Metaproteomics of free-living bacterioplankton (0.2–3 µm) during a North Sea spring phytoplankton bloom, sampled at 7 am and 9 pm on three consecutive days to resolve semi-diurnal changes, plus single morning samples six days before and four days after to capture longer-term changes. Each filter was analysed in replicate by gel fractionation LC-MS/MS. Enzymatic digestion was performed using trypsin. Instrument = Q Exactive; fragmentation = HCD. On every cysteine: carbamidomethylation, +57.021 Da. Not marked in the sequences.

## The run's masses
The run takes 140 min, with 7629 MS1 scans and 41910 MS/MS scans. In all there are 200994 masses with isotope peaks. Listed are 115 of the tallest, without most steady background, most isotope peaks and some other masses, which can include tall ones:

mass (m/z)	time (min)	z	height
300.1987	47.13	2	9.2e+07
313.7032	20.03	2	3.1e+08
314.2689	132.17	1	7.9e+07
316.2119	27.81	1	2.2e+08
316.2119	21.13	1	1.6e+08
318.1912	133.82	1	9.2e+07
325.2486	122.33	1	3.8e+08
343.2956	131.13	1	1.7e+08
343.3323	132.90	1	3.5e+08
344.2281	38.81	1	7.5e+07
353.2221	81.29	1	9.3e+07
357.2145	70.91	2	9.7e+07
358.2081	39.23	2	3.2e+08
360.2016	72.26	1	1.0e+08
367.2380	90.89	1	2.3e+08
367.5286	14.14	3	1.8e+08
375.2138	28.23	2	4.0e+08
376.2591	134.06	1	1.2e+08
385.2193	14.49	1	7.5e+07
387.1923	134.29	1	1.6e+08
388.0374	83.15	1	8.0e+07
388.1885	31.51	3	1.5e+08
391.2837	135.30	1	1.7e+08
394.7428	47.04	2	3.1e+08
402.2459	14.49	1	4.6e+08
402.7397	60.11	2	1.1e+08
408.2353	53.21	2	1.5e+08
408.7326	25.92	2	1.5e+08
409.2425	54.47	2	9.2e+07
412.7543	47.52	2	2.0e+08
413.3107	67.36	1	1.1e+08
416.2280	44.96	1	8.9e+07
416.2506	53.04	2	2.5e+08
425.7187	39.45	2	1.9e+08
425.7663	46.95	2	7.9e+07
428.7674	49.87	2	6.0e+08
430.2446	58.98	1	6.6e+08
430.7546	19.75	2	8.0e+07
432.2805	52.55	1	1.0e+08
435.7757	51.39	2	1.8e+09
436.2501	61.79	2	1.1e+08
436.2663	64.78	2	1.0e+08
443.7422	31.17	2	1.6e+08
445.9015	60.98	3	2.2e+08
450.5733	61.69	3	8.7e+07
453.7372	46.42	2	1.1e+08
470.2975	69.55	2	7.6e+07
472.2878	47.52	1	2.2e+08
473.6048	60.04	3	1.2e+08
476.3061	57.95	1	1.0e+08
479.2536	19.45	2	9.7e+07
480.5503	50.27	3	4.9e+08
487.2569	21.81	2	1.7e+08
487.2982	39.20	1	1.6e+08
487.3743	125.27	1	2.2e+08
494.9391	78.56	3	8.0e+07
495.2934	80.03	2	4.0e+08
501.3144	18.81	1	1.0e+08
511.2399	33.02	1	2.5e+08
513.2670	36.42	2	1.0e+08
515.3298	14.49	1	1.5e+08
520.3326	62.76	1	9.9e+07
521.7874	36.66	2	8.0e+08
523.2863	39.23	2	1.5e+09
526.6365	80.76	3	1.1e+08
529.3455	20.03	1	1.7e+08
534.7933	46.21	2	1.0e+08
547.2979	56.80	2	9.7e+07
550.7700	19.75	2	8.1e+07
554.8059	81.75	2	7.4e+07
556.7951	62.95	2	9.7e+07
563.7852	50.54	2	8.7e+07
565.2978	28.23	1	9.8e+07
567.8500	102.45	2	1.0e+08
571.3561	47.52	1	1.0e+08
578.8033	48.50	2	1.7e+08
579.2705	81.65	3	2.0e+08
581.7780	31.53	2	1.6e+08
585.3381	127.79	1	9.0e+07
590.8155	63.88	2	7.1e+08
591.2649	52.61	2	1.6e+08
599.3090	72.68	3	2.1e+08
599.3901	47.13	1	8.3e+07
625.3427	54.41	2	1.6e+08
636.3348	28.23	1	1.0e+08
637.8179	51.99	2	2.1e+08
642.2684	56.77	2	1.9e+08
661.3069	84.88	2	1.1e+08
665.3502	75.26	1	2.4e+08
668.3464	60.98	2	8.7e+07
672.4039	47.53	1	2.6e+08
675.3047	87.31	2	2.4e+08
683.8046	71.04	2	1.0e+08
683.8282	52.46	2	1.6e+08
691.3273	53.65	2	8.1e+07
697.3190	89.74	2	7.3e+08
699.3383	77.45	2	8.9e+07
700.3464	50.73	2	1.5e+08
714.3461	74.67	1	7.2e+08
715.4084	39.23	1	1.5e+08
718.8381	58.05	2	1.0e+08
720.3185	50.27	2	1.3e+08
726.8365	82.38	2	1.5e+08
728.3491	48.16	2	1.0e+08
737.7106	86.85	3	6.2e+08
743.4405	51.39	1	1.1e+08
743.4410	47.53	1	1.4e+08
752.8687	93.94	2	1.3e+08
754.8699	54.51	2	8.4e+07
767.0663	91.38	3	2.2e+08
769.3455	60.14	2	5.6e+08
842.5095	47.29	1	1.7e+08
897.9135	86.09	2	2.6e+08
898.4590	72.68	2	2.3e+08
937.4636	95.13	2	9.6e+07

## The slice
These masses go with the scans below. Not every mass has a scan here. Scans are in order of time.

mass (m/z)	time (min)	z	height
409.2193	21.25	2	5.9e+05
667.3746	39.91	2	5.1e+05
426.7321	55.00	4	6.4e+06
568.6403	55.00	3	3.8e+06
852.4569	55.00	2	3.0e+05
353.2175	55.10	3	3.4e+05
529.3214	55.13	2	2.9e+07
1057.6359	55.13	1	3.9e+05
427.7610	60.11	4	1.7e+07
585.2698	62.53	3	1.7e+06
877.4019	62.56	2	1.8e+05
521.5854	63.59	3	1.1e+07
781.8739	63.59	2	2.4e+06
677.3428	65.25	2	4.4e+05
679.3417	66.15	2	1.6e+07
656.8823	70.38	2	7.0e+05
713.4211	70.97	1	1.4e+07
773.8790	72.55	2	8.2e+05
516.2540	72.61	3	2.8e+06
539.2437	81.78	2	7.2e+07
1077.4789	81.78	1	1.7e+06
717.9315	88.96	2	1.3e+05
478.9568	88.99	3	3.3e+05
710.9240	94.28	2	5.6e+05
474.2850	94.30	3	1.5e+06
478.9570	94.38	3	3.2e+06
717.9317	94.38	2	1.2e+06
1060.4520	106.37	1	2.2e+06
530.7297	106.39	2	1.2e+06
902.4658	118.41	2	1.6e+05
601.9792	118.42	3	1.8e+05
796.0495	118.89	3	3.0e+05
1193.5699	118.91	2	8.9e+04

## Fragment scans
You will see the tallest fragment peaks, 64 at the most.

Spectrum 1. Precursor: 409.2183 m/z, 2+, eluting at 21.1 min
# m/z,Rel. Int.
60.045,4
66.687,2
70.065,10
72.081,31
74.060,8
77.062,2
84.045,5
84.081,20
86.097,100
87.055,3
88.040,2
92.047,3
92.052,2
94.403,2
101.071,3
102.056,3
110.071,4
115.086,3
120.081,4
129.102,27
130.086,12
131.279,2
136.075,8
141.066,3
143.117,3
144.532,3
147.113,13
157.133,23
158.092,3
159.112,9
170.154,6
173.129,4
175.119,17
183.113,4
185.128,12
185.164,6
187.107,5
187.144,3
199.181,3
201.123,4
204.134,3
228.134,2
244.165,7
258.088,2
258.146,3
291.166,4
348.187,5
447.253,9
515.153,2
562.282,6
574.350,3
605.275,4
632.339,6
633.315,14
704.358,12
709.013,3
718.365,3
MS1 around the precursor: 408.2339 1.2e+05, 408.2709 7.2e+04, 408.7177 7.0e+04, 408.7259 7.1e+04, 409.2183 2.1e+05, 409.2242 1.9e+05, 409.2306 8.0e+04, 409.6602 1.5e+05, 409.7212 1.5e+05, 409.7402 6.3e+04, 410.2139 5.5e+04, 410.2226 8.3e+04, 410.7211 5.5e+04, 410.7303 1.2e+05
Explained peaks: no assignments
What it could be: no reliable match

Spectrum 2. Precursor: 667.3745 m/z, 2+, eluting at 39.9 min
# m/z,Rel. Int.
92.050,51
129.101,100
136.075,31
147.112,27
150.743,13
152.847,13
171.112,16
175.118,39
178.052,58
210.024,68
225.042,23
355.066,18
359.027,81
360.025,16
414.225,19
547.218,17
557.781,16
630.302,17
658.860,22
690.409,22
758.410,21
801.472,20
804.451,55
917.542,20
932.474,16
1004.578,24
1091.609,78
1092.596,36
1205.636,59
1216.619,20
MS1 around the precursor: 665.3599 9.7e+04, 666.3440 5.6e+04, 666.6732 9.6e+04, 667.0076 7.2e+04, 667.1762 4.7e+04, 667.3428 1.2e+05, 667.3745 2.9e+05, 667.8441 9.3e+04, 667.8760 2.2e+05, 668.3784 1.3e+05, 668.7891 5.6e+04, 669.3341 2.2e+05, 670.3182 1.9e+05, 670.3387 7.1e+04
Explained peaks: 175.118: y(1), 658.860: p-NH3(2+), 690.409: y(6), 804.451: y(7), 917.542: y(8), 1004.578: y(9), 1091.609: y(10), 1205.636: y(11)
What it could be:
  KNSSINTTLTVR (confidence 0.50)
  KNSSINTTITVR (confidence 0.50)

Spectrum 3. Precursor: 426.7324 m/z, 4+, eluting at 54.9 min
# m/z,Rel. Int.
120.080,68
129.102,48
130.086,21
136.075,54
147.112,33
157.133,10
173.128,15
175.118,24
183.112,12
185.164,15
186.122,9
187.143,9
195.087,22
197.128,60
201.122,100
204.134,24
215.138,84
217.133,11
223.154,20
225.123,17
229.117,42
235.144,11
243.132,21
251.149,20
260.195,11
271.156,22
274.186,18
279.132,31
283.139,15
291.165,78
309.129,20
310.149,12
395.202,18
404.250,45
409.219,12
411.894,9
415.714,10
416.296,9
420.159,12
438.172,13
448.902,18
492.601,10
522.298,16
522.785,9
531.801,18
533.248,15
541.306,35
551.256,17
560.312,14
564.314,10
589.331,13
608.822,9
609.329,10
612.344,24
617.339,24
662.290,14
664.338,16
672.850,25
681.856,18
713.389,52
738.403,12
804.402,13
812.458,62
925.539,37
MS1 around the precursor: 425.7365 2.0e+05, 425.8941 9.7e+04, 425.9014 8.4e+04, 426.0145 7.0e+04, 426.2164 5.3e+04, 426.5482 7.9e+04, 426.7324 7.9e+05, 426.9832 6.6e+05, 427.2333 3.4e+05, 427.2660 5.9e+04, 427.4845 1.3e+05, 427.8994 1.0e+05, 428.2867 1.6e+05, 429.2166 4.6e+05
Explained peaks: 129.102: y(1)-H2O, 130.086: y(1)-NH3, 147.112: y(1), 186.122: y(2)-H2O, 195.087: internal-GH, 201.122: a(2), 204.134: y(2), 215.138: internal-EL-CO, 223.154: internal-HI-CO, 225.123: internal-EL-H2O, 229.117: b(2), 243.132: internal-EL, 251.149: internal-HI, 271.156: y(5)(2+), 291.165: y(3), 309.129: internal-NGH, 310.149: internal-TAH, 395.202: internal-HISG, 404.250: y(4), 409.219: internal-VTAH, 411.894: y(12)(3+), 438.172: internal-ENGH, 492.601: y(14)(3+), 531.801: y(10)(2+), 541.306: y(5), 560.312: y(11)(2+), 608.822: y(12)-NH3(2+), 609.329: y(12)-NH3(2+)+i, 612.344: y(6), 617.339: y(12)(2+), 672.850: y(13)-H2O(2+), 681.856: y(13)(2+), 713.389: y(7), 738.403: y(14)(2+), 812.458: y(8), 925.539: y(9)
What it could be:
  VELENGHIVTAHISGK (confidence 0.99)

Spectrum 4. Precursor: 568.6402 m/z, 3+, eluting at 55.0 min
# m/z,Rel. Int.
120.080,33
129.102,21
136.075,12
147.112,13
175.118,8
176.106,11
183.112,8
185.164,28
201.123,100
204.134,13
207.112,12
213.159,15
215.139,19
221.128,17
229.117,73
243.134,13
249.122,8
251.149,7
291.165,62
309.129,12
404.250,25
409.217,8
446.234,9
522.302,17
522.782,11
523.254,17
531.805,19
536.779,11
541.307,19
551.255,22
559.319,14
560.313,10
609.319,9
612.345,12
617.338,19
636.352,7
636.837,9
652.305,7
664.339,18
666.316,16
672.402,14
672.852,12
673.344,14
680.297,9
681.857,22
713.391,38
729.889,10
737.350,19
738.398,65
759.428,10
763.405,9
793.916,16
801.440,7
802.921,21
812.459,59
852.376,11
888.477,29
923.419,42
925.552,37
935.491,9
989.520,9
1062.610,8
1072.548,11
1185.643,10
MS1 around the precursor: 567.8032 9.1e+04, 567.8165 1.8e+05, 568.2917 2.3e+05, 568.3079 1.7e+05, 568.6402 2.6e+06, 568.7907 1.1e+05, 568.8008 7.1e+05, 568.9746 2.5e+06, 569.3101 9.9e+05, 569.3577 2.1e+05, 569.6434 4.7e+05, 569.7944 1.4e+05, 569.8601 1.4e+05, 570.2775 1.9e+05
The same neutral mass as scan 3, in a different charge state and at about the same time. The peaks in common include that scan's y(7), y(8), y(9), y(10)(2+), y(11)(2+), y(12)(2+), y(13)(2+) and y(14)(2+).
Explained peaks: 129.102: y(1)-H2O, 147.112: y(1), 185.164: internal-IV-CO, 201.123: a(2), 204.134: y(2), 213.159: internal-IV, 215.139: internal-EL-CO, 229.117: b(2), 243.134: internal-EL, 251.149: internal-HI, 291.165: y(3), 309.129: internal-NGH, 404.250: y(4), 409.217: internal-VTAH, 531.805: y(10)(2+), 541.307: y(5), 560.313: y(11)(2+), 612.345: y(6), 617.338: y(12)(2+), 672.852: y(13)-H2O(2+), 673.344: y(13)-NH3(2+), 681.857: y(13)(2+), 713.391: y(7), 729.889: y(14)-NH3(2+), 738.398: y(14)(2+), 793.916: y(15)-H2O(2+), 802.921: y(15)(2+), 812.459: y(8), 925.552: y(9), 1062.610: y(10)
What it could be:
  VELENGHIVTAHISGK (confidence 0.99)

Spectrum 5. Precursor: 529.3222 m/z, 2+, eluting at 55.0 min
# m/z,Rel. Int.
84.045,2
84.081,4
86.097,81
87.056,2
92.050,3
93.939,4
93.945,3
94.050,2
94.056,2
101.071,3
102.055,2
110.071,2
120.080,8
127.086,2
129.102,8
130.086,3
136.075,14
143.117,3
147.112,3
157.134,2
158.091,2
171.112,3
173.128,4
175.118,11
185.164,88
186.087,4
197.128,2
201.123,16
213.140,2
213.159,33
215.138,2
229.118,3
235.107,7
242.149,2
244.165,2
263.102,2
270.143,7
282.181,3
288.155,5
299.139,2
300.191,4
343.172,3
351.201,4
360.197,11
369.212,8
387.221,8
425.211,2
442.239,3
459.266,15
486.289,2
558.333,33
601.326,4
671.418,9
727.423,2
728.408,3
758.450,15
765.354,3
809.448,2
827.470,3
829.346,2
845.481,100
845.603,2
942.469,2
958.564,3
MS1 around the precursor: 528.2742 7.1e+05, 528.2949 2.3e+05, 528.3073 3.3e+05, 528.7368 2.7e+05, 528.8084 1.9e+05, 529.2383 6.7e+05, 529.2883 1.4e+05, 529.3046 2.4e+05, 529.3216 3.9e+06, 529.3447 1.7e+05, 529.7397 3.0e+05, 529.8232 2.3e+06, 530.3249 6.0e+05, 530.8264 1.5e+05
Explained peaks: 84.045: Imm-Q-NH3, 86.097: Imm-L/I, 101.071: Imm-Q, 158.091: y(1)-NH3, 173.128: internal-IS-CO, 175.118: y(1), 185.164: a(2), 186.087: internal-GQ, 201.123: internal-IS, 213.159: b(2), 270.143: internal-ISS-H2O, 282.181: b(3)-H2O, 288.155: internal-ISS, 300.191: b(3), 343.172: y(3)-NH3, 360.197: y(3), 369.212: b(4)-H2O, 387.221: b(4), 442.239: y(4)-NH3, 459.266: y(4), 558.333: y(5), 671.418: y(6), 758.450: y(7), 827.470: y(8)-H2O, 845.481: y(8), 958.564: y(9)
What it could be:
  VISSIVVGQR (confidence 0.99)

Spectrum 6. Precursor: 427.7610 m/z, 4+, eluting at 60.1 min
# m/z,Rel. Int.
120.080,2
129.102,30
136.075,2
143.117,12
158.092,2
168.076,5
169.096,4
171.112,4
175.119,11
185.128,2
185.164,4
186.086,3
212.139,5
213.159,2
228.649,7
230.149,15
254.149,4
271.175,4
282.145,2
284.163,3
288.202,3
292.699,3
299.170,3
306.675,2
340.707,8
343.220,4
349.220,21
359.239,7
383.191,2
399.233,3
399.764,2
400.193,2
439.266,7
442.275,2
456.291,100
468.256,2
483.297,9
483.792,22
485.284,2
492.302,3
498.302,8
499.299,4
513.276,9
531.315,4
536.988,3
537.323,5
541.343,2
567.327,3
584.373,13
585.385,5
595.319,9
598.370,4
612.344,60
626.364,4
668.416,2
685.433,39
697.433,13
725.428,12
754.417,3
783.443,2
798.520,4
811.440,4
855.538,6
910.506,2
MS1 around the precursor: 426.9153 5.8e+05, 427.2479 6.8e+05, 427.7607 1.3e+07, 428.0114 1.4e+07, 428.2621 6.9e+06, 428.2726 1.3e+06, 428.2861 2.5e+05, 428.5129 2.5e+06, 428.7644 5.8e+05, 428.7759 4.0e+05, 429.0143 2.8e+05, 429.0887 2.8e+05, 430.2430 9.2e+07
Explained peaks: 143.117: internal-GI-CO, 158.092: y(1)-NH3, 169.096: internal-PA, 171.112: internal-GI, 175.119: y(1), 185.128: internal-AI, 185.164: a(2), 186.086: internal-QG, 212.139: internal-TK-H2O, 213.159: b(2), 228.649: y(4)(2+), 230.149: internal-TK, 271.175: y(2)-NH3, 288.202: y(2), 292.699: y(5)(2+), 299.170: internal-IQG, 306.675: b(5)(2+), 343.220: y(6)(2+), 359.239: y(3), 399.233: internal-LRD(me), 399.764: y(7)(2+), 400.193: internal-RD(me)N, 439.266: y(4)-NH3, 456.291: y(4), 483.297: y(9)-H2O(2+), 483.792: y(9)-NH3(2+), 492.302: y(9)(2+), 498.302: b(4), 499.299: y(13)(3+), 513.276: internal-LRD(me)N, 536.988: y(14)(3+), 537.323: y(14)(3+)+i, 595.319: b(5)-NH3, 612.344: b(5), 685.433: y(6), 697.433: a(6), 725.428: b(6), 798.520: y(7), 855.538: y(8), 910.506: b(8)
What it could be:
  VLRD(me)NIQGITKPAIR (confidence 0.45)
  VLR(me)DNIQGITKPAIR (confidence 0.20)
  VLR(me)DNIQGITKPALR (confidence 0.20)

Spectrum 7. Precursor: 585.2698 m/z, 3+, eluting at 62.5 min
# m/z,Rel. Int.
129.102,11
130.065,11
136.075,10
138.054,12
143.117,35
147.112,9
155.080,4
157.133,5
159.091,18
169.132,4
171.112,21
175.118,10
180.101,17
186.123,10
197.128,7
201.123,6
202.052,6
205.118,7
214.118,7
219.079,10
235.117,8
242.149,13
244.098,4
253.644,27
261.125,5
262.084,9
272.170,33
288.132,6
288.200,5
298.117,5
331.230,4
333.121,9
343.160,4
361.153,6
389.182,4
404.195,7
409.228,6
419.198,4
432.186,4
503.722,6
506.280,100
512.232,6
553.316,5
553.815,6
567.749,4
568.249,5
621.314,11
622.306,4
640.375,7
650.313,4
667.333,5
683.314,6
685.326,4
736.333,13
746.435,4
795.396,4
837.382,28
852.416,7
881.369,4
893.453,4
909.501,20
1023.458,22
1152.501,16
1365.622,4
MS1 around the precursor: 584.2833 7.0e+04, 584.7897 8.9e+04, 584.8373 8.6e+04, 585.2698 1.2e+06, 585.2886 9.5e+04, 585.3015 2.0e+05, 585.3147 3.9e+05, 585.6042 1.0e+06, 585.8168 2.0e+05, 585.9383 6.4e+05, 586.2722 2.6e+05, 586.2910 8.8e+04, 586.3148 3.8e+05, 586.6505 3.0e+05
Explained peaks: 159.091: Imm-W, 175.118: y(1), 186.123: internal-NV-CO, 205.118: y(3)(2+), 214.118: internal-NV, 235.117: internal-PH, 253.644: y(4)(2+), 272.170: y(2), 288.132: internal-WT, 343.160: internal-NVE, 409.228: y(3), 419.198: y(7)(2+), 503.722: y(8)-NH3(2+), 506.280: y(4), 512.232: y(8)(2+), 567.749: y(9)-H2O(2+), 568.249: y(9)-H2O(2+)+i, 683.314: y(11)(2+), 736.333: y(6), 837.382: y(7), 1023.458: y(8), 1152.501: y(9), 1365.622: y(11)
What it could be:
  WAMNVEWTDDPHPR (confidence 0.90)

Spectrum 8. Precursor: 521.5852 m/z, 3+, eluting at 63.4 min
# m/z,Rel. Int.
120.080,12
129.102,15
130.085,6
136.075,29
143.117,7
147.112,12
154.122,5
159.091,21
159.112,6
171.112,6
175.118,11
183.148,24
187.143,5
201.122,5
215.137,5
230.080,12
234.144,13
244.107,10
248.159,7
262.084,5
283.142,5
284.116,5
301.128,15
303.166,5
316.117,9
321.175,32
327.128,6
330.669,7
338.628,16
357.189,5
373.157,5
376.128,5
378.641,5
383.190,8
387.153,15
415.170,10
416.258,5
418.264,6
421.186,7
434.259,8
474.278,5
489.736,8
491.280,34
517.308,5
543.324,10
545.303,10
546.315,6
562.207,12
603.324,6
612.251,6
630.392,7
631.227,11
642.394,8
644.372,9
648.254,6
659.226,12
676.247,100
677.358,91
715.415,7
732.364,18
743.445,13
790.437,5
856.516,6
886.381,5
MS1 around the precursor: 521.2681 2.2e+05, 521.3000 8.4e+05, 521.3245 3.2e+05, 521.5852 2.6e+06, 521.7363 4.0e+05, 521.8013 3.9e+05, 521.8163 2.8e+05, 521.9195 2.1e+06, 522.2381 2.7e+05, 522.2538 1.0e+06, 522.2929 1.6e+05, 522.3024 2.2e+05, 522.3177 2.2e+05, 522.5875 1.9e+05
Explained peaks: 129.102: y(1)-H2O, 130.085: y(1)-NH3, 136.075: Imm-Y, 143.117: internal-GI-CO, 147.112: y(1), 159.091: Imm-W, 171.112: internal-GI, 201.122: internal-IS, 234.144: y(2), 244.107: internal-WG, 262.084: internal-NM(ox), 301.128: b(2), 303.166: y(3)-H2O, 321.175: y(3), 330.669: y(6)-NH3(2+), 338.628: b(5)(2+), 357.189: internal-IWG, 376.128: internal-NM(ox)N, 378.641: b(6)-NH3(2+), 387.153: b(6)(2+), 415.170: b(3), 434.259: y(4), 491.280: y(5), 562.207: b(4), 612.251: b(5)-CH4SO, 648.254: a(5), 659.226: b(5)-NH3, 676.247: b(5), 677.358: y(6), 790.437: y(7), 886.381: b(7)
What it could be:
  YHNM(ox)NPIWGISSK (confidence 0.99)

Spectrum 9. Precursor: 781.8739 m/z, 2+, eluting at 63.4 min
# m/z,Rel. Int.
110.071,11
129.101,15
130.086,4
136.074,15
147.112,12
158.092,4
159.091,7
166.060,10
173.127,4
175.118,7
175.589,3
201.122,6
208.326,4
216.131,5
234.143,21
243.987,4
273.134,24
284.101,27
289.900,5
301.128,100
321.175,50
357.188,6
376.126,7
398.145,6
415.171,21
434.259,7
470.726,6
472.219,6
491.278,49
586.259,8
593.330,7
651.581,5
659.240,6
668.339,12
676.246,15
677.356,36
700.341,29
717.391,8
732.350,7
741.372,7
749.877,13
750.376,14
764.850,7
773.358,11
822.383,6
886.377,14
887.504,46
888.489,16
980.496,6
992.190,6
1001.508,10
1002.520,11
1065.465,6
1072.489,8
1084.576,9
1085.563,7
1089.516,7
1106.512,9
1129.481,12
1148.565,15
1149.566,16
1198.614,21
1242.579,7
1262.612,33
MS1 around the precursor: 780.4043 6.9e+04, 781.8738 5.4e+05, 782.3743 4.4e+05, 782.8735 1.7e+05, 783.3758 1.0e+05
The same neutral mass as scan 8, in a different charge state and at about the same time. The peaks in common include that scan's b(5), b(7), y(1), y(2), y(3), y(4), y(5) and y(6).
Explained peaks: 110.071: Imm-H, 129.101: y(1)-H2O, 130.086: y(1)-NH3, 136.074: Imm-Y, 147.112: y(1), 159.091: Imm-W, 173.127: internal-IS-CO, 201.122: internal-IS, 216.131: y(2)-H2O, 234.143: y(2), 273.134: a(2), 301.128: b(2), 321.175: y(3), 357.188: internal-IWG, 376.126: internal-NM(ox)N, 398.145: b(3)-NH3, 415.171: b(3), 434.259: y(4), 472.219: internal-M(ox)NPI, 491.278: y(5), 668.339: y(12)-CH4SO(2+), 676.246: b(5), 677.356: y(6), 700.341: y(12)(2+), 773.358: p-NH3(2+), 822.383: b(7)-CH4SO, 886.377: b(7), 887.504: y(8), 1084.576: y(10)-CH4SO, 1129.481: b(9), 1148.565: y(10), 1149.566: y(10)+i, 1198.614: y(11)-CH4SO, 1242.579: b(10), 1262.612: y(11)
What it could be:
  YHNM(ox)NPIWGISSK (confidence 0.99)

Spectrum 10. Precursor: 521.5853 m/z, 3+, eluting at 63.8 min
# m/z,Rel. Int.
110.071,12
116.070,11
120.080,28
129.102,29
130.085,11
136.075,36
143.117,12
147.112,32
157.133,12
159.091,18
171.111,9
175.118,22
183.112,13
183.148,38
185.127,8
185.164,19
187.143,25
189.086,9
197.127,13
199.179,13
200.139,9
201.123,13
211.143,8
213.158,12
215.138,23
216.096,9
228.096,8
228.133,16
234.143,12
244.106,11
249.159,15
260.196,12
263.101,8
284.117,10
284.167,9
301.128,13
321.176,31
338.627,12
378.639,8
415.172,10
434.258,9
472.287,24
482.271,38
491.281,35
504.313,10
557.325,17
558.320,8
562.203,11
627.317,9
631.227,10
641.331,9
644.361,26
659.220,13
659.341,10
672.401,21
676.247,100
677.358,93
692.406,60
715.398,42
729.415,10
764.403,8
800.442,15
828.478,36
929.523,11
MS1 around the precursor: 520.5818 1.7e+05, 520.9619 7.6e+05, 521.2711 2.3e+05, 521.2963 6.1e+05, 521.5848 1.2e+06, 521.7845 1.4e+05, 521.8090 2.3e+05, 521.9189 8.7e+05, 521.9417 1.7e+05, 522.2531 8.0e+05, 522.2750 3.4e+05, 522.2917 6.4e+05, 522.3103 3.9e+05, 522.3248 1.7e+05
Same precursor as scan 8 and at about the same time. Shared peaks include scan 8's b(5), b(5)(2+), y(1), y(2), y(3), y(4), y(5) and y(6).
Explained peaks: 110.071: Imm-H, 129.102: y(1)-H2O, 130.085: y(1)-NH3, 136.075: Imm-Y, 147.112: y(1), 159.091: Imm-W, 234.143: y(2), 301.128: b(2), 321.176: y(3), 338.627: b(5)(2+), 378.639: b(6)-NH3(2+), 415.172: b(3), 434.258: y(4), 491.281: y(5), 562.203: b(4), 659.220: b(5)-NH3, 659.341: y(6)-H2O, 676.247: b(5), 677.358: y(6)
What it could be:
  YHNM(ox)NPIWGISSK (confidence 0.99)

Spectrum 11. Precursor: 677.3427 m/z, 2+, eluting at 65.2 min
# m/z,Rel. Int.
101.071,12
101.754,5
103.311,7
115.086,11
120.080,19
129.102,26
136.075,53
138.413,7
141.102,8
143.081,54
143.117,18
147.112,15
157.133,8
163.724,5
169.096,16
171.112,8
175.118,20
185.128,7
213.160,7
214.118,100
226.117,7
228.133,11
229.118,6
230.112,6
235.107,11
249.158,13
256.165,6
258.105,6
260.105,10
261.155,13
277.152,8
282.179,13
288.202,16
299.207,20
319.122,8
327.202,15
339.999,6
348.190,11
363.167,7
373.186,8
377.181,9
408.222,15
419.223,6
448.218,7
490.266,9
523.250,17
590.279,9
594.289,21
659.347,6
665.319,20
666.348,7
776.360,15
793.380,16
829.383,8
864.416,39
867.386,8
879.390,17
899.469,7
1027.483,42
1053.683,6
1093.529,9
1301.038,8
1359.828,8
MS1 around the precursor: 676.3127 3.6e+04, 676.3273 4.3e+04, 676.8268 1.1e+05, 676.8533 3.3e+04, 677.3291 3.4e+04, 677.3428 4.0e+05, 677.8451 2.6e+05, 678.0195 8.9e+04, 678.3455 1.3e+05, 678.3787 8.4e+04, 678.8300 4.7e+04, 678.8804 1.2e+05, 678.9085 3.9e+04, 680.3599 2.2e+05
Explained peaks: 101.071: Imm-Q, 115.086: a(2), 120.080: Imm-F, 129.102: y(1)-H2O, 136.075: Imm-Y, 143.081: b(2), 147.112: y(1), 157.133: internal-AL-CO, 185.128: internal-AL, 214.118: b(3), 235.107: internal-YA, 249.158: internal-LY-CO, 256.165: internal-AAL, 258.105: internal-AAD, 261.155: y(2), 277.152: internal-LY, 299.207: a(4), 327.202: b(4), 348.190: internal-ALY, 363.167: internal-YAQ, 408.222: y(3), 490.266: b(5), 523.250: y(4), 594.289: y(5), 665.319: y(6), 776.360: y(7)-NH3, 793.380: y(7), 864.416: y(8), 1027.483: y(9), 1093.529: b(11)
What it could be:
  AAALYAQAADFNK (confidence 0.99)

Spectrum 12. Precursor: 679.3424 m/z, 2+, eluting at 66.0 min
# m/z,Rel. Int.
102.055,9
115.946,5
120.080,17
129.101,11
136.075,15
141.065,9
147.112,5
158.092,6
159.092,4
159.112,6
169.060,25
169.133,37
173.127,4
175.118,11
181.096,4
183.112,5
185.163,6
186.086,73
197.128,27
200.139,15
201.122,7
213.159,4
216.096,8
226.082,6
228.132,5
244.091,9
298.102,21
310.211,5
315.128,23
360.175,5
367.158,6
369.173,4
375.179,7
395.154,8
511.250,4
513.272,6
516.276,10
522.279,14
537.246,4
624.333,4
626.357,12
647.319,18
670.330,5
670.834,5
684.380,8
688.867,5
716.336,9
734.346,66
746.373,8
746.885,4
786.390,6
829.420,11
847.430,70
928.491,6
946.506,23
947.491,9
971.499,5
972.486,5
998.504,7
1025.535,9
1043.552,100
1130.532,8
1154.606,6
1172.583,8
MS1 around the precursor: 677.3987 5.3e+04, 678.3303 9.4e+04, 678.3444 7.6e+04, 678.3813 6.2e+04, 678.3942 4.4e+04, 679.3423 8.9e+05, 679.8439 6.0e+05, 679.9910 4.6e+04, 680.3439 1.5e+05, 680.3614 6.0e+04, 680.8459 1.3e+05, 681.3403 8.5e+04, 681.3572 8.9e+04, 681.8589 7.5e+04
Explained peaks: 102.055: Imm-E, 158.092: a(2), 169.060: b(2)-NH3, 169.133: internal-PV-CO, 173.127: internal-LS-CO, 183.112: internal-LS-H2O, 185.163: internal-VL-CO, 186.086: b(2), 197.128: internal-PV, 201.122: internal-LS, 213.159: internal-VL, 216.096: internal-NE-CO, 226.082: internal-NE-H2O, 244.091: internal-NE, 298.102: b(3)-NH3, 310.211: internal-PVL, 315.128: b(3), 360.175: y(3), 375.179: internal-SMR, 395.154: b(4)-NH3, 511.250: b(5), 513.272: y(9)-H2O(2+), 516.276: y(4), 522.279: y(9)(2+), 624.333: b(6), 647.319: y(5), 670.330: p-H2O(2+), 670.834: p-H2O(2+)+i, 684.380: internal-PVLSMR, 716.336: y(6)-H2O, 734.346: y(6), 829.420: y(7)-H2O, 847.430: y(7), 928.491: y(8)-H2O, 946.506: y(8), 998.504: b(9), 1025.535: y(9)-H2O, 1043.552: y(9), 1172.583: y(10)
What it could be:
  ANEPVLSMRP(ox)ID (confidence 0.85)
  ANEPVLSM(ox)RPID (confidence 0.15)

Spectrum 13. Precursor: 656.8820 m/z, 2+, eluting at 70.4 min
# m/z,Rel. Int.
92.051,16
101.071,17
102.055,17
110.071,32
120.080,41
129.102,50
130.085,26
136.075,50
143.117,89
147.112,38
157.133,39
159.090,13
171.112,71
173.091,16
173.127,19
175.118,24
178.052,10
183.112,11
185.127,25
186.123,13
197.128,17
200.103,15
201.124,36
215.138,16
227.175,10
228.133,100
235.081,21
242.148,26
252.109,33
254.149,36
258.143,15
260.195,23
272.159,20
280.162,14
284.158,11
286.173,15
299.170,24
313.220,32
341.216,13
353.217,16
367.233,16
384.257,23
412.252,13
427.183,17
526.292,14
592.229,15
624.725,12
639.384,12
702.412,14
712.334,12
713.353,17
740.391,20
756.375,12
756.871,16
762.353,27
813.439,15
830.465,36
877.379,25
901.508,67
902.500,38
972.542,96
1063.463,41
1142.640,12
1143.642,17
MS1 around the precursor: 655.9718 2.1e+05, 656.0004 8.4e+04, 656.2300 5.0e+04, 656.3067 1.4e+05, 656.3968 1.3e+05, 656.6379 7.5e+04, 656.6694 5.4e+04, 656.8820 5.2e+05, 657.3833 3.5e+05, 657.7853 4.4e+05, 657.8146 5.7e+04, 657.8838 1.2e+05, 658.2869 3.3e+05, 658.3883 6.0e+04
Explained peaks: 101.071: Imm-Q, 129.102: y(1)-H2O, 130.085: y(1)-NH3, 143.117: a(2), 147.112: y(1), 171.112: b(2), 228.133: b(3), 242.148: internal-GLA, 260.195: y(2), 313.220: a(4), 341.216: b(4), 384.257: a(5), 412.252: b(5), 702.412: y(6), 813.439: y(7)-NH3, 830.465: y(7), 901.508: y(8), 972.542: y(9), 1142.640: y(11), 1143.642: y(11)+i
What it could be:
  GLGLAAQNTNILK (confidence 0.50)
  GLGLAAQNTNLLK (confidence 0.50)

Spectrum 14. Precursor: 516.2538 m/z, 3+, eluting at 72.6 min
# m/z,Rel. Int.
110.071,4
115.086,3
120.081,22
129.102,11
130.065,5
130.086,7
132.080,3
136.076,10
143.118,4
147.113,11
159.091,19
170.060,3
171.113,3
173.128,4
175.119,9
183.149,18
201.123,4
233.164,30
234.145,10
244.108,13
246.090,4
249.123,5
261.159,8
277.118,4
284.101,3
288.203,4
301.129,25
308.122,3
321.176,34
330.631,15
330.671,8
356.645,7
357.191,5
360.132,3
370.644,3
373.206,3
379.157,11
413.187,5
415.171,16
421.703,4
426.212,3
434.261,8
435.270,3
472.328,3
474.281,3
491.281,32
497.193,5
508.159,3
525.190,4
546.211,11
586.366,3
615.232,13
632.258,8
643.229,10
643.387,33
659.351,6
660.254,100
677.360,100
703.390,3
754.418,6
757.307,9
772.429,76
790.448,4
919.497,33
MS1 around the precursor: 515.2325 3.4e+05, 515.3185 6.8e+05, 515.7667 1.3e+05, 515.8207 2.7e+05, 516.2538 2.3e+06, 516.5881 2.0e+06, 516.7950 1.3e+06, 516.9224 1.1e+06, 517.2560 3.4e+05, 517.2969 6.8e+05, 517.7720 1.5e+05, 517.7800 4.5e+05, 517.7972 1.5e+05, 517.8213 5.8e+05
Against scan 9, this peptide measures about 15.99 Da lighter. Shared peaks include that scan's b(2), b(3), y(1), y(2), y(3), y(4), y(5) and y(6). Shifted by that mass: scan 9's b(5) to 660.254.
Explained peaks: 110.071: Imm-H, 129.102: y(1)-H2O, 130.086: y(1)-NH3, 136.076: Imm-Y, 143.118: internal-GI-CO, 147.113: y(1), 159.091: Imm-W, 171.113: internal-GI, 173.128: internal-IS-CO, 201.123: internal-IS, 234.145: y(2), 244.108: internal-WG, 246.090: internal-NM, 301.129: b(2), 321.176: y(3), 330.631: b(5)(2+), 330.671: y(6)-NH3(2+), 357.191: internal-IWG, 360.132: internal-NMN, 370.644: b(6)-NH3(2+), 379.157: b(6)(2+), 415.171: b(3), 434.261: y(4), 491.281: y(5), 497.193: internal-HNMN, 546.211: b(4), 632.258: a(5), 643.229: b(5)-NH3, 659.351: y(6)-H2O, 660.254: b(5), 677.360: y(6), 757.307: b(6), 772.429: y(7)-H2O, 790.448: y(7)
What it could be:
  YHNMNPIWGISSK (confidence 0.99)

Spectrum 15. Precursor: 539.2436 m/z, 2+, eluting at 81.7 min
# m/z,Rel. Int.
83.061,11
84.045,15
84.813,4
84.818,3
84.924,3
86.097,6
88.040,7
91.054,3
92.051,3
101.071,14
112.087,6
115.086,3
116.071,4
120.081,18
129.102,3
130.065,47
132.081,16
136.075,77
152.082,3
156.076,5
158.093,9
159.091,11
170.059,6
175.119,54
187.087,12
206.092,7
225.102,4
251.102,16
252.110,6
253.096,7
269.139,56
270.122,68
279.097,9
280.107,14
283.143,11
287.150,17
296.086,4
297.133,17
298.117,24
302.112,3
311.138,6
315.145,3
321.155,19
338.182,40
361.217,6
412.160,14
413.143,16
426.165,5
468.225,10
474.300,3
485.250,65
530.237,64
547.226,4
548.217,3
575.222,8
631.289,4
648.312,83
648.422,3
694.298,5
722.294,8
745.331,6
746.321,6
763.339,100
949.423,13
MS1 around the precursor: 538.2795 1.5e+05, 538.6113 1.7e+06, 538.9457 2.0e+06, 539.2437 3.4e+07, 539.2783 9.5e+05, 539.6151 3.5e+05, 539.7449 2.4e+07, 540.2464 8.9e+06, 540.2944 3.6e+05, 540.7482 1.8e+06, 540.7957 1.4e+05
Explained peaks: 84.045: Imm-Q-NH3, 88.040: Imm-D, 101.071: a(1), 112.087: Imm-R-NH3, 120.081: Imm-F, 136.075: Imm-Y, 158.093: y(1)-NH3, 159.091: Imm-W, 175.119: y(1), 251.102: internal-DY-CO, 279.097: internal-DY, 283.143: internal-YF-CO, 287.150: a(2), 297.133: b(2)-H2O, 298.117: b(2)-NH3, 302.112: internal-WD, 311.138: internal-YF, 315.145: b(2), 321.155: y(2)-NH3, 338.182: y(2), 412.160: b(3)-H2O, 413.143: b(3)-NH3, 426.165: internal-DYF, 468.225: y(3)-NH3, 485.250: y(3), 530.237: p-H2O(2+), 575.222: b(4)-H2O, 631.289: y(4)-NH3, 648.312: y(4), 722.294: b(5)-H2O, 745.331: y(5)-H2O, 763.339: y(5), 949.423: y(6)
What it could be:
  QWDYFYR (confidence 0.99)

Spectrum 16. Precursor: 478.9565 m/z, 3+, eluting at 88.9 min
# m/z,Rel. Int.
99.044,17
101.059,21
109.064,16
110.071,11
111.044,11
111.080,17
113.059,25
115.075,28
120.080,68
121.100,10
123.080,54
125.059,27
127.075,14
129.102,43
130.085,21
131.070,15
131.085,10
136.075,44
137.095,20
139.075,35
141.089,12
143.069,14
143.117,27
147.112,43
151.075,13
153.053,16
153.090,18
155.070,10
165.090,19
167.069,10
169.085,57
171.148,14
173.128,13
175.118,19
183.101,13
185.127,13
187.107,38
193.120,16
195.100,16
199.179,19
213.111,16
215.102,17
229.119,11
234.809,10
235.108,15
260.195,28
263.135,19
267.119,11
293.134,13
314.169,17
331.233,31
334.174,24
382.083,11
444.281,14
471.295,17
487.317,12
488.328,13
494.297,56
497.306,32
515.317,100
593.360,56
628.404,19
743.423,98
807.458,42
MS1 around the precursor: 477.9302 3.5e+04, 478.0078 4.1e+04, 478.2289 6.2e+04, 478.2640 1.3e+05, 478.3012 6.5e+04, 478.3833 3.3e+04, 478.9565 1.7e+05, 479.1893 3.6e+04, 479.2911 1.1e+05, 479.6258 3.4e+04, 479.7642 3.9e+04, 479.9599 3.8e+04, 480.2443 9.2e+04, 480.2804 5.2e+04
Explained peaks: 129.102: y(1)-H2O, 130.085: y(1)-NH3, 136.075: Imm-Y, 147.112: y(1), 260.195: y(2), 314.169: internal-DVV, 331.233: y(3), 334.174: internal-VYA, 444.281: b(4), 471.295: b(9)(2+), 494.297: y(4), 497.306: b(5)-H2O, 515.317: b(5), 593.360: y(5), 628.404: b(6), 743.423: b(7), 807.458: y(7)
What it could be:
  K(me)TVTALDVVYALK (confidence 0.90)

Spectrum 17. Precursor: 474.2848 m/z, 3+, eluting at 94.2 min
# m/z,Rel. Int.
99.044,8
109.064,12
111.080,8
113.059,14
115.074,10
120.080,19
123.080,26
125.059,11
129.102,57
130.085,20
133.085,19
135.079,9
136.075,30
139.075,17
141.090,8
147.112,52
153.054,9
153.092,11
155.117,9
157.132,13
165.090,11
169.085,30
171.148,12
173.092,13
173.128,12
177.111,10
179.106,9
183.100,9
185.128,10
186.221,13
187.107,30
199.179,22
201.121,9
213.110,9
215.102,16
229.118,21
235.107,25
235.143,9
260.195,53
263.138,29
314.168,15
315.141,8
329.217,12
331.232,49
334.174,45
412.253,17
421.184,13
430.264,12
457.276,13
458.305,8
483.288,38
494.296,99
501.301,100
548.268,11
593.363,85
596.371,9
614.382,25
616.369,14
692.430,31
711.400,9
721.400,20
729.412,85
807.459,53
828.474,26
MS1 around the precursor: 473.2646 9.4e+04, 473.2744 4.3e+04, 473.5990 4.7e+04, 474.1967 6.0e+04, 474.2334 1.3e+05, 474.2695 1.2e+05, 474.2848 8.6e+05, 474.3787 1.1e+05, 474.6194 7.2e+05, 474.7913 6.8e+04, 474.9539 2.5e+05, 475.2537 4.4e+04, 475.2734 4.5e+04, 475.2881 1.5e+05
Compared with scan 16, this peptide measures about 14.02 Da lighter. Shared peaks include scan 16's y(1), y(2), y(3), y(4), y(5) and y(7). Moved by the same mass: scan 16's b(4) to 430.264, b(5) to 501.301, b(6) to 614.382, b(7) to 729.412.
Explained peaks: 129.102: y(1)-H2O, 130.085: y(1)-NH3, 136.075: Imm-Y, 147.112: y(1), 157.132: internal-AL-CO, 173.092: internal-TA, 173.128: internal-TV-CO, 185.128: internal-AL, 187.107: internal-DV-CO, 201.121: internal-TV, 215.102: internal-DV, 229.118: internal-LD, 235.107: internal-YA, 235.143: internal-VY-CO, 260.195: y(2), 263.138: internal-VY, 314.168: internal-DVV, 329.217: b(3), 331.232: y(3), 334.174: internal-VYA, 412.253: b(4)-H2O, 430.264: b(4), 483.288: b(5)-H2O, 494.296: y(4), 501.301: b(5), 593.363: y(5), 596.371: b(6)-H2O, 614.382: b(6), 692.430: y(6), 711.400: b(7)-H2O, 729.412: b(7), 807.459: y(7), 828.474: b(8)
What it could be:
  KTVTALDVVYALK (confidence 0.99)

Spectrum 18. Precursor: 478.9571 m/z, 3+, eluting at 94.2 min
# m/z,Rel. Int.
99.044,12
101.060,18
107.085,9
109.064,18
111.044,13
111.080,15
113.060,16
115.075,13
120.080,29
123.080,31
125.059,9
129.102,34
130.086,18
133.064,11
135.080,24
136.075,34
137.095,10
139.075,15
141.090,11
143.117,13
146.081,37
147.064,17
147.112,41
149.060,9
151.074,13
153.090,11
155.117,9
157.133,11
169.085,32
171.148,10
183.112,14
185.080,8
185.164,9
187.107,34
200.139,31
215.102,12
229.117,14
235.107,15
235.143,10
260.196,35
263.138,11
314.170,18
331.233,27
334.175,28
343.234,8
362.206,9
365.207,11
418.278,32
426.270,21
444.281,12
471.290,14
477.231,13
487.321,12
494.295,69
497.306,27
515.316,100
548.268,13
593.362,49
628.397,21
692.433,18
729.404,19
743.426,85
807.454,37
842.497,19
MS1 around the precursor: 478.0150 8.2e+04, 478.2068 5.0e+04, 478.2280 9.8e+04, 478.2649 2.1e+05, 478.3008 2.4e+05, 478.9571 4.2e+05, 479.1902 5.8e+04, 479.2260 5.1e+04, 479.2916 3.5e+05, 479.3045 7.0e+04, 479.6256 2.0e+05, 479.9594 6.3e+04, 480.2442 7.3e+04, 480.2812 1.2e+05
The same precursor as scan 16, but 5 min later. The peaks in common include scan 16's b(7), b(9)(2+), y(1), y(2), y(3), y(4), y(5) and y(7).
Explained peaks: 129.102: y(1)-H2O, 130.086: y(1)-NH3, 136.075: Imm-Y, 147.112: y(1), 187.107: internal-DV-CO, 215.102: internal-DV, 229.117: internal-LD, 235.107: internal-YA, 235.143: internal-VY-CO, 260.196: y(2), 263.138: internal-VY, 314.170: internal-DVV, 331.233: y(3), 334.175: internal-VYA, 343.234: b(3), 362.206: internal-VVY, 426.270: b(4)-H2O, 444.281: b(4), 471.290: b(9)(2+), 477.231: internal-DVVY, 487.321: a(5), 494.295: y(4), 497.306: b(5)-H2O, 515.316: b(5), 593.362: y(5), 628.397: b(6), 692.433: y(6), 743.426: b(7), 807.454: y(7), 842.497: b(8)
What it could be:
  K(me)TVTALDVVYALK (confidence 0.90)

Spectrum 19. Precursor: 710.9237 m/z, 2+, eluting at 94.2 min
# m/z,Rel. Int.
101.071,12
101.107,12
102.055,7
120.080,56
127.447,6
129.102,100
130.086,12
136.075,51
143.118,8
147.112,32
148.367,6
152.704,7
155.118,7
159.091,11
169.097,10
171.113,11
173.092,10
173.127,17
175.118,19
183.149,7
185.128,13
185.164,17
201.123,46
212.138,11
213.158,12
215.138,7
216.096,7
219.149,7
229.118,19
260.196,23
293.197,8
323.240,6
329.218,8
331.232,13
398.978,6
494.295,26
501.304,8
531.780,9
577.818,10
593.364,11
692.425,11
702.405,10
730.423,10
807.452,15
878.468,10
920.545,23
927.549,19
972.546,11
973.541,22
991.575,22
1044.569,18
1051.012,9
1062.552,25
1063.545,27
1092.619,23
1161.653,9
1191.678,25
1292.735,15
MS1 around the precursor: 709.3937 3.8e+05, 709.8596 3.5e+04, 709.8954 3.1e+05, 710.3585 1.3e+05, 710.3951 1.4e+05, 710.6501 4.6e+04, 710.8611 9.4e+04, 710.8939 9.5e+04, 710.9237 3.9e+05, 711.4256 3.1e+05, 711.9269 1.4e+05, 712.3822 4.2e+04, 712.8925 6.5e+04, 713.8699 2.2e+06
Same neutral mass as scan 17, in a different charge state and at about the same time. Shared peaks include scan 17's b(5), y(1), y(2), y(3), y(4), y(5), y(6) and y(7).
Explained peaks: 101.107: a(1), 129.102: y(1)-H2O, 130.086: y(1)-NH3, 136.075: Imm-Y, 147.112: y(1), 212.138: b(2)-H2O, 260.196: y(2), 329.218: b(3), 331.232: y(3), 494.295: y(4), 501.304: b(5), 593.364: y(5), 692.425: y(6), 702.405: p-NH3(2+), 807.452: y(7), 920.545: y(8), 927.549: b(9), 991.575: y(9), 1092.619: y(10), 1161.653: b(11), 1191.678: y(11), 1292.735: y(12)
What it could be:
  KTVTALDVVYALK (confidence 0.99)

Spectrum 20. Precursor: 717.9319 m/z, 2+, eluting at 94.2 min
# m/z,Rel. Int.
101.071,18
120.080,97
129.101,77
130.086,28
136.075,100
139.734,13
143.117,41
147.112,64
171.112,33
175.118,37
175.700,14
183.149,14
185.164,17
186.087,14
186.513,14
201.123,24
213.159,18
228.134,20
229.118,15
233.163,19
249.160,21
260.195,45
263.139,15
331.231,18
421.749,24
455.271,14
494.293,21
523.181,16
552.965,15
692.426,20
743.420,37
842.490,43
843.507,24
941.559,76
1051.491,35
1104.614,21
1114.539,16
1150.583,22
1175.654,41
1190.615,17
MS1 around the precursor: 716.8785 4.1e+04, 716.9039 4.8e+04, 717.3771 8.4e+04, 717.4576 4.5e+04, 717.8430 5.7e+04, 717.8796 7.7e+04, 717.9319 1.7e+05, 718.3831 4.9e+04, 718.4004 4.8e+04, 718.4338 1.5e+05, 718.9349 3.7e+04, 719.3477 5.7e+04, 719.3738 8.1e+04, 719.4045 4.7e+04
Explained peaks: no assignments
What it could be: not identified

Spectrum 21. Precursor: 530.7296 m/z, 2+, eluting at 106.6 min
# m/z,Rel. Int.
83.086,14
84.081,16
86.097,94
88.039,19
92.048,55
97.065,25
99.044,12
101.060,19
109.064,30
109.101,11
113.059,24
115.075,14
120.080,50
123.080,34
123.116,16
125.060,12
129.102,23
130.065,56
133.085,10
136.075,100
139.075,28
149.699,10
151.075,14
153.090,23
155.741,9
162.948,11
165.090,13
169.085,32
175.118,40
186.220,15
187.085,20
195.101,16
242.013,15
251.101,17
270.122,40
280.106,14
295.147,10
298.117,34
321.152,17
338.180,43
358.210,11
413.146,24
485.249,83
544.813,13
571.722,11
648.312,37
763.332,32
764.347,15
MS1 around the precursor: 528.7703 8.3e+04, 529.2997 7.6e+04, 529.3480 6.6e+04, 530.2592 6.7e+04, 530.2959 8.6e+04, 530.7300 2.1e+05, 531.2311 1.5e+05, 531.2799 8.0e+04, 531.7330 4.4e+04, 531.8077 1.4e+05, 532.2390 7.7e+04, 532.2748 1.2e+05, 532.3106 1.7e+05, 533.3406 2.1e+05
Compared with scan 15, the neutral mass is about 17.03 Da lighter. Recurring here: scan 15's y(1), y(2), y(3), y(4) and y(5). Shifted by that mass: that scan's b(2) to 298.117.
Explained peaks: 88.039: Imm-D, 120.080: Imm-F, 136.075: Imm-Y, 175.118: y(1), 270.122: a(2), 280.106: b(2)-H2O, 298.117: b(2), 321.152: y(2)-NH3, 338.180: y(2), 413.146: b(3), 485.249: y(3), 648.312: y(4), 763.332: y(5)
What it could be:
  (pyro)-QWDYFYR (confidence 0.99)

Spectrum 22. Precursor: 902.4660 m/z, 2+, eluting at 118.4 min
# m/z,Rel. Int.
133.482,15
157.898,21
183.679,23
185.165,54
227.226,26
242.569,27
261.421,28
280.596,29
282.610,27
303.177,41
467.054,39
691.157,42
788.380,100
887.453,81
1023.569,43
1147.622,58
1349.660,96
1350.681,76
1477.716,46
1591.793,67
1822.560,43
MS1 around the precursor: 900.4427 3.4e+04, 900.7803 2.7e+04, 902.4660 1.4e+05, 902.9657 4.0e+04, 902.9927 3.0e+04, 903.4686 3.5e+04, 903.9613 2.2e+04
Explained peaks: 185.165: a(2), 303.177: y(3), 788.380: y(8), 887.453: y(9), 1147.622: y(11), 1349.660: y(13), 1477.716: y(15)
What it could be:
  VINGASDFLVEALGDAGR (confidence 0.90)

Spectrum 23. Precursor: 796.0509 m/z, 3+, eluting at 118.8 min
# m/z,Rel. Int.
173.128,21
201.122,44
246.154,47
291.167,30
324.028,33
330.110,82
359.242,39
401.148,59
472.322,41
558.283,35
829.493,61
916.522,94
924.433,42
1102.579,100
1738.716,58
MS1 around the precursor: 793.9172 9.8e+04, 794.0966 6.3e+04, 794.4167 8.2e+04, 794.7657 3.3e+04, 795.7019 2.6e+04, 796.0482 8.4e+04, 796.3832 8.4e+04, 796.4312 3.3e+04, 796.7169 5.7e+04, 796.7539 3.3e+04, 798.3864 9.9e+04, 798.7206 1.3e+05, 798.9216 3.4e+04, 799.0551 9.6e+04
Explained peaks: 246.154: y(2), 330.110: b(3)-H2O, 359.242: y(3), 401.148: b(4)-H2O, 472.322: y(4), 829.493: y(7), 916.522: y(8), 1102.579: y(10)
What it could be:
  EM(ox)AAFAQFGSDLDASTQQLLAR (confidence 0.90)

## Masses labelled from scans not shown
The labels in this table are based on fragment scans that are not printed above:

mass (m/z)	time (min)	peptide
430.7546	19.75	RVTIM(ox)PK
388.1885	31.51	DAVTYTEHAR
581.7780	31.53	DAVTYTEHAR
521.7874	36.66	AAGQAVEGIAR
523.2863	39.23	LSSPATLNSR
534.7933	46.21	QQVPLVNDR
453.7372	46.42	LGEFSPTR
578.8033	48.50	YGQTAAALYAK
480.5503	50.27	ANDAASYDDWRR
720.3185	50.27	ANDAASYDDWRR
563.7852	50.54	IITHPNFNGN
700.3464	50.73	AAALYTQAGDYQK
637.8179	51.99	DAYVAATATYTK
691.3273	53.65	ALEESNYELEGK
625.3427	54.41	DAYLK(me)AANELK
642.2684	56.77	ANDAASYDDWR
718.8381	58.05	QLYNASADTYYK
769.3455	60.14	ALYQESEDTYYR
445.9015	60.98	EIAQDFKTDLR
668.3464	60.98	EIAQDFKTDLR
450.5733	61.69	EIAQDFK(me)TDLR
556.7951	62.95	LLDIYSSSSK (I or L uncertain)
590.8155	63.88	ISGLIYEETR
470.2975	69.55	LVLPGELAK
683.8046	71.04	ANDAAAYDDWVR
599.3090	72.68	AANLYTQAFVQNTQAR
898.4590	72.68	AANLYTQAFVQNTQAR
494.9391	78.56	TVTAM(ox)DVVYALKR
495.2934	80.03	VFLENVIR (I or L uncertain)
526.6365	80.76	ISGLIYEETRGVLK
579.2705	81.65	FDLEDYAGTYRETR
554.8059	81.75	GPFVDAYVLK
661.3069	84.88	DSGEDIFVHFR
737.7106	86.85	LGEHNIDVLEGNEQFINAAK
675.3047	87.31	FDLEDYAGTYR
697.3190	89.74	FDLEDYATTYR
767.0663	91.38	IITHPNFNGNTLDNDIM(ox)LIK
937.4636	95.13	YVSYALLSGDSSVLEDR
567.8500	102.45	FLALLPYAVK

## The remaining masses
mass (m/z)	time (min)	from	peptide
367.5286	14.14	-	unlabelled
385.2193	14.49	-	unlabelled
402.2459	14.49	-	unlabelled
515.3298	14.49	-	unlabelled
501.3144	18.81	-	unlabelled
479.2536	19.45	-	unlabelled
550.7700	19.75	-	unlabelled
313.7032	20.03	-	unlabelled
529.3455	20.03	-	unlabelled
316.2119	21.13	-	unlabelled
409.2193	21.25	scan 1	unlabelled
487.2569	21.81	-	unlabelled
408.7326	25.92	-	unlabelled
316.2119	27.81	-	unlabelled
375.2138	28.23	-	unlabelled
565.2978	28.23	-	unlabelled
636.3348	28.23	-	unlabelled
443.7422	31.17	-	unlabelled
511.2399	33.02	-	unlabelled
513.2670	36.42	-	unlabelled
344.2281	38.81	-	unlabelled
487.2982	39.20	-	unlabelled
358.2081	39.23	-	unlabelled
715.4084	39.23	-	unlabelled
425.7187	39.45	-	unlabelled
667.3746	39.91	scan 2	KNSSINTTLTVR (I or L uncertain)
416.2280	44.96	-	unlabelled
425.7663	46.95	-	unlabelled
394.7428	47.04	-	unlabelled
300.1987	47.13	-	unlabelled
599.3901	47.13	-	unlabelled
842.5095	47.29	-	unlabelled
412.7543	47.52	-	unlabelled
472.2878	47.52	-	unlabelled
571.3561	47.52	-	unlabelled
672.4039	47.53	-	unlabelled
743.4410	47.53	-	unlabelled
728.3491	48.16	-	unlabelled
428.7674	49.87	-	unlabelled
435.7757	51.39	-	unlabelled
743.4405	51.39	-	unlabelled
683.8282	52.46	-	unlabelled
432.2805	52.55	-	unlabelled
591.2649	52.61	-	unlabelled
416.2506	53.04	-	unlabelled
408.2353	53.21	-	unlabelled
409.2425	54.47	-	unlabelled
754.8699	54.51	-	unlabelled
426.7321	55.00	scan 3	VELENGHIVTAHISGK
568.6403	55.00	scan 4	VELENGHIVTAHISGK
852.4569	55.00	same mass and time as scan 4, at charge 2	VELENGHIVTAHISGK
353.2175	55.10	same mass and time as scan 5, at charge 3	VISSIVVGQR
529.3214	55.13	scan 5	VISSIVVGQR
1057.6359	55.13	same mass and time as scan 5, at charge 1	VISSIVVGQR
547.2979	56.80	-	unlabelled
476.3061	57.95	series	probably a PEG-type polymer or detergent, in a series with steps of C2H4O
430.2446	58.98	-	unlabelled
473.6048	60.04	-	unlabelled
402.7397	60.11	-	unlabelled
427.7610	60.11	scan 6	VLRD(me)NIQGITKPAIR (site uncertain)
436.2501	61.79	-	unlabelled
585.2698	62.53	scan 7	WAMNVEWTDDPHPR
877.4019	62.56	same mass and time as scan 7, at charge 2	WAMNVEWTDDPHPR
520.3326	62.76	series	probably a PEG-type polymer or detergent, in a series with steps of C2H4O
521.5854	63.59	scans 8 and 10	YHNM(ox)NPIWGISSK
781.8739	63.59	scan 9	YHNM(ox)NPIWGISSK
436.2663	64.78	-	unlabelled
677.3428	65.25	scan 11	AAALYAQAADFNK
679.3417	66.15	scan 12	ANEPVLSMRP(ox)ID (site uncertain)
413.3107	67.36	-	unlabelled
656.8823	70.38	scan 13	GLGLAAQNTNILK (I or L uncertain)
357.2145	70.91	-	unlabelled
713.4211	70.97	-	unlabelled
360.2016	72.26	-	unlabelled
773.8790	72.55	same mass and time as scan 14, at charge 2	YHNMNPIWGISSK
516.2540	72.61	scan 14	YHNMNPIWGISSK
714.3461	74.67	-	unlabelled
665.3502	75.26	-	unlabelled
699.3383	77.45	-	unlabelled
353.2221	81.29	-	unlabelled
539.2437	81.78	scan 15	QWDYFYR
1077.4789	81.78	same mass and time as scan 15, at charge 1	QWDYFYR
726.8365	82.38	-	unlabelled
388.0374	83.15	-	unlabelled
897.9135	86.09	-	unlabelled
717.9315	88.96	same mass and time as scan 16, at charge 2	K(me)TVTALDVVYALK
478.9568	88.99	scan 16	K(me)TVTALDVVYALK
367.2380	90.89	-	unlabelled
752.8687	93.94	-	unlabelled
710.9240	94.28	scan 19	KTVTALDVVYALK
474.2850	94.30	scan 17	KTVTALDVVYALK
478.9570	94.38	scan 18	K(me)TVTALDVVYALK
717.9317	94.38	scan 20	unlabelled
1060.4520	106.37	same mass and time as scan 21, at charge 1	(pyro)-QWDYFYR
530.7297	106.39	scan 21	(pyro)-QWDYFYR
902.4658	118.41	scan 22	VINGASDFLVEALGDAGR
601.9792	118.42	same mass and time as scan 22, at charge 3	VINGASDFLVEALGDAGR
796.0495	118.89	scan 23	EM(ox)AAFAQFGSDLDASTQQLLAR
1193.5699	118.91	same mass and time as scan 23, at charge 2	EM(ox)AAFAQFGSDLDASTQQLLAR
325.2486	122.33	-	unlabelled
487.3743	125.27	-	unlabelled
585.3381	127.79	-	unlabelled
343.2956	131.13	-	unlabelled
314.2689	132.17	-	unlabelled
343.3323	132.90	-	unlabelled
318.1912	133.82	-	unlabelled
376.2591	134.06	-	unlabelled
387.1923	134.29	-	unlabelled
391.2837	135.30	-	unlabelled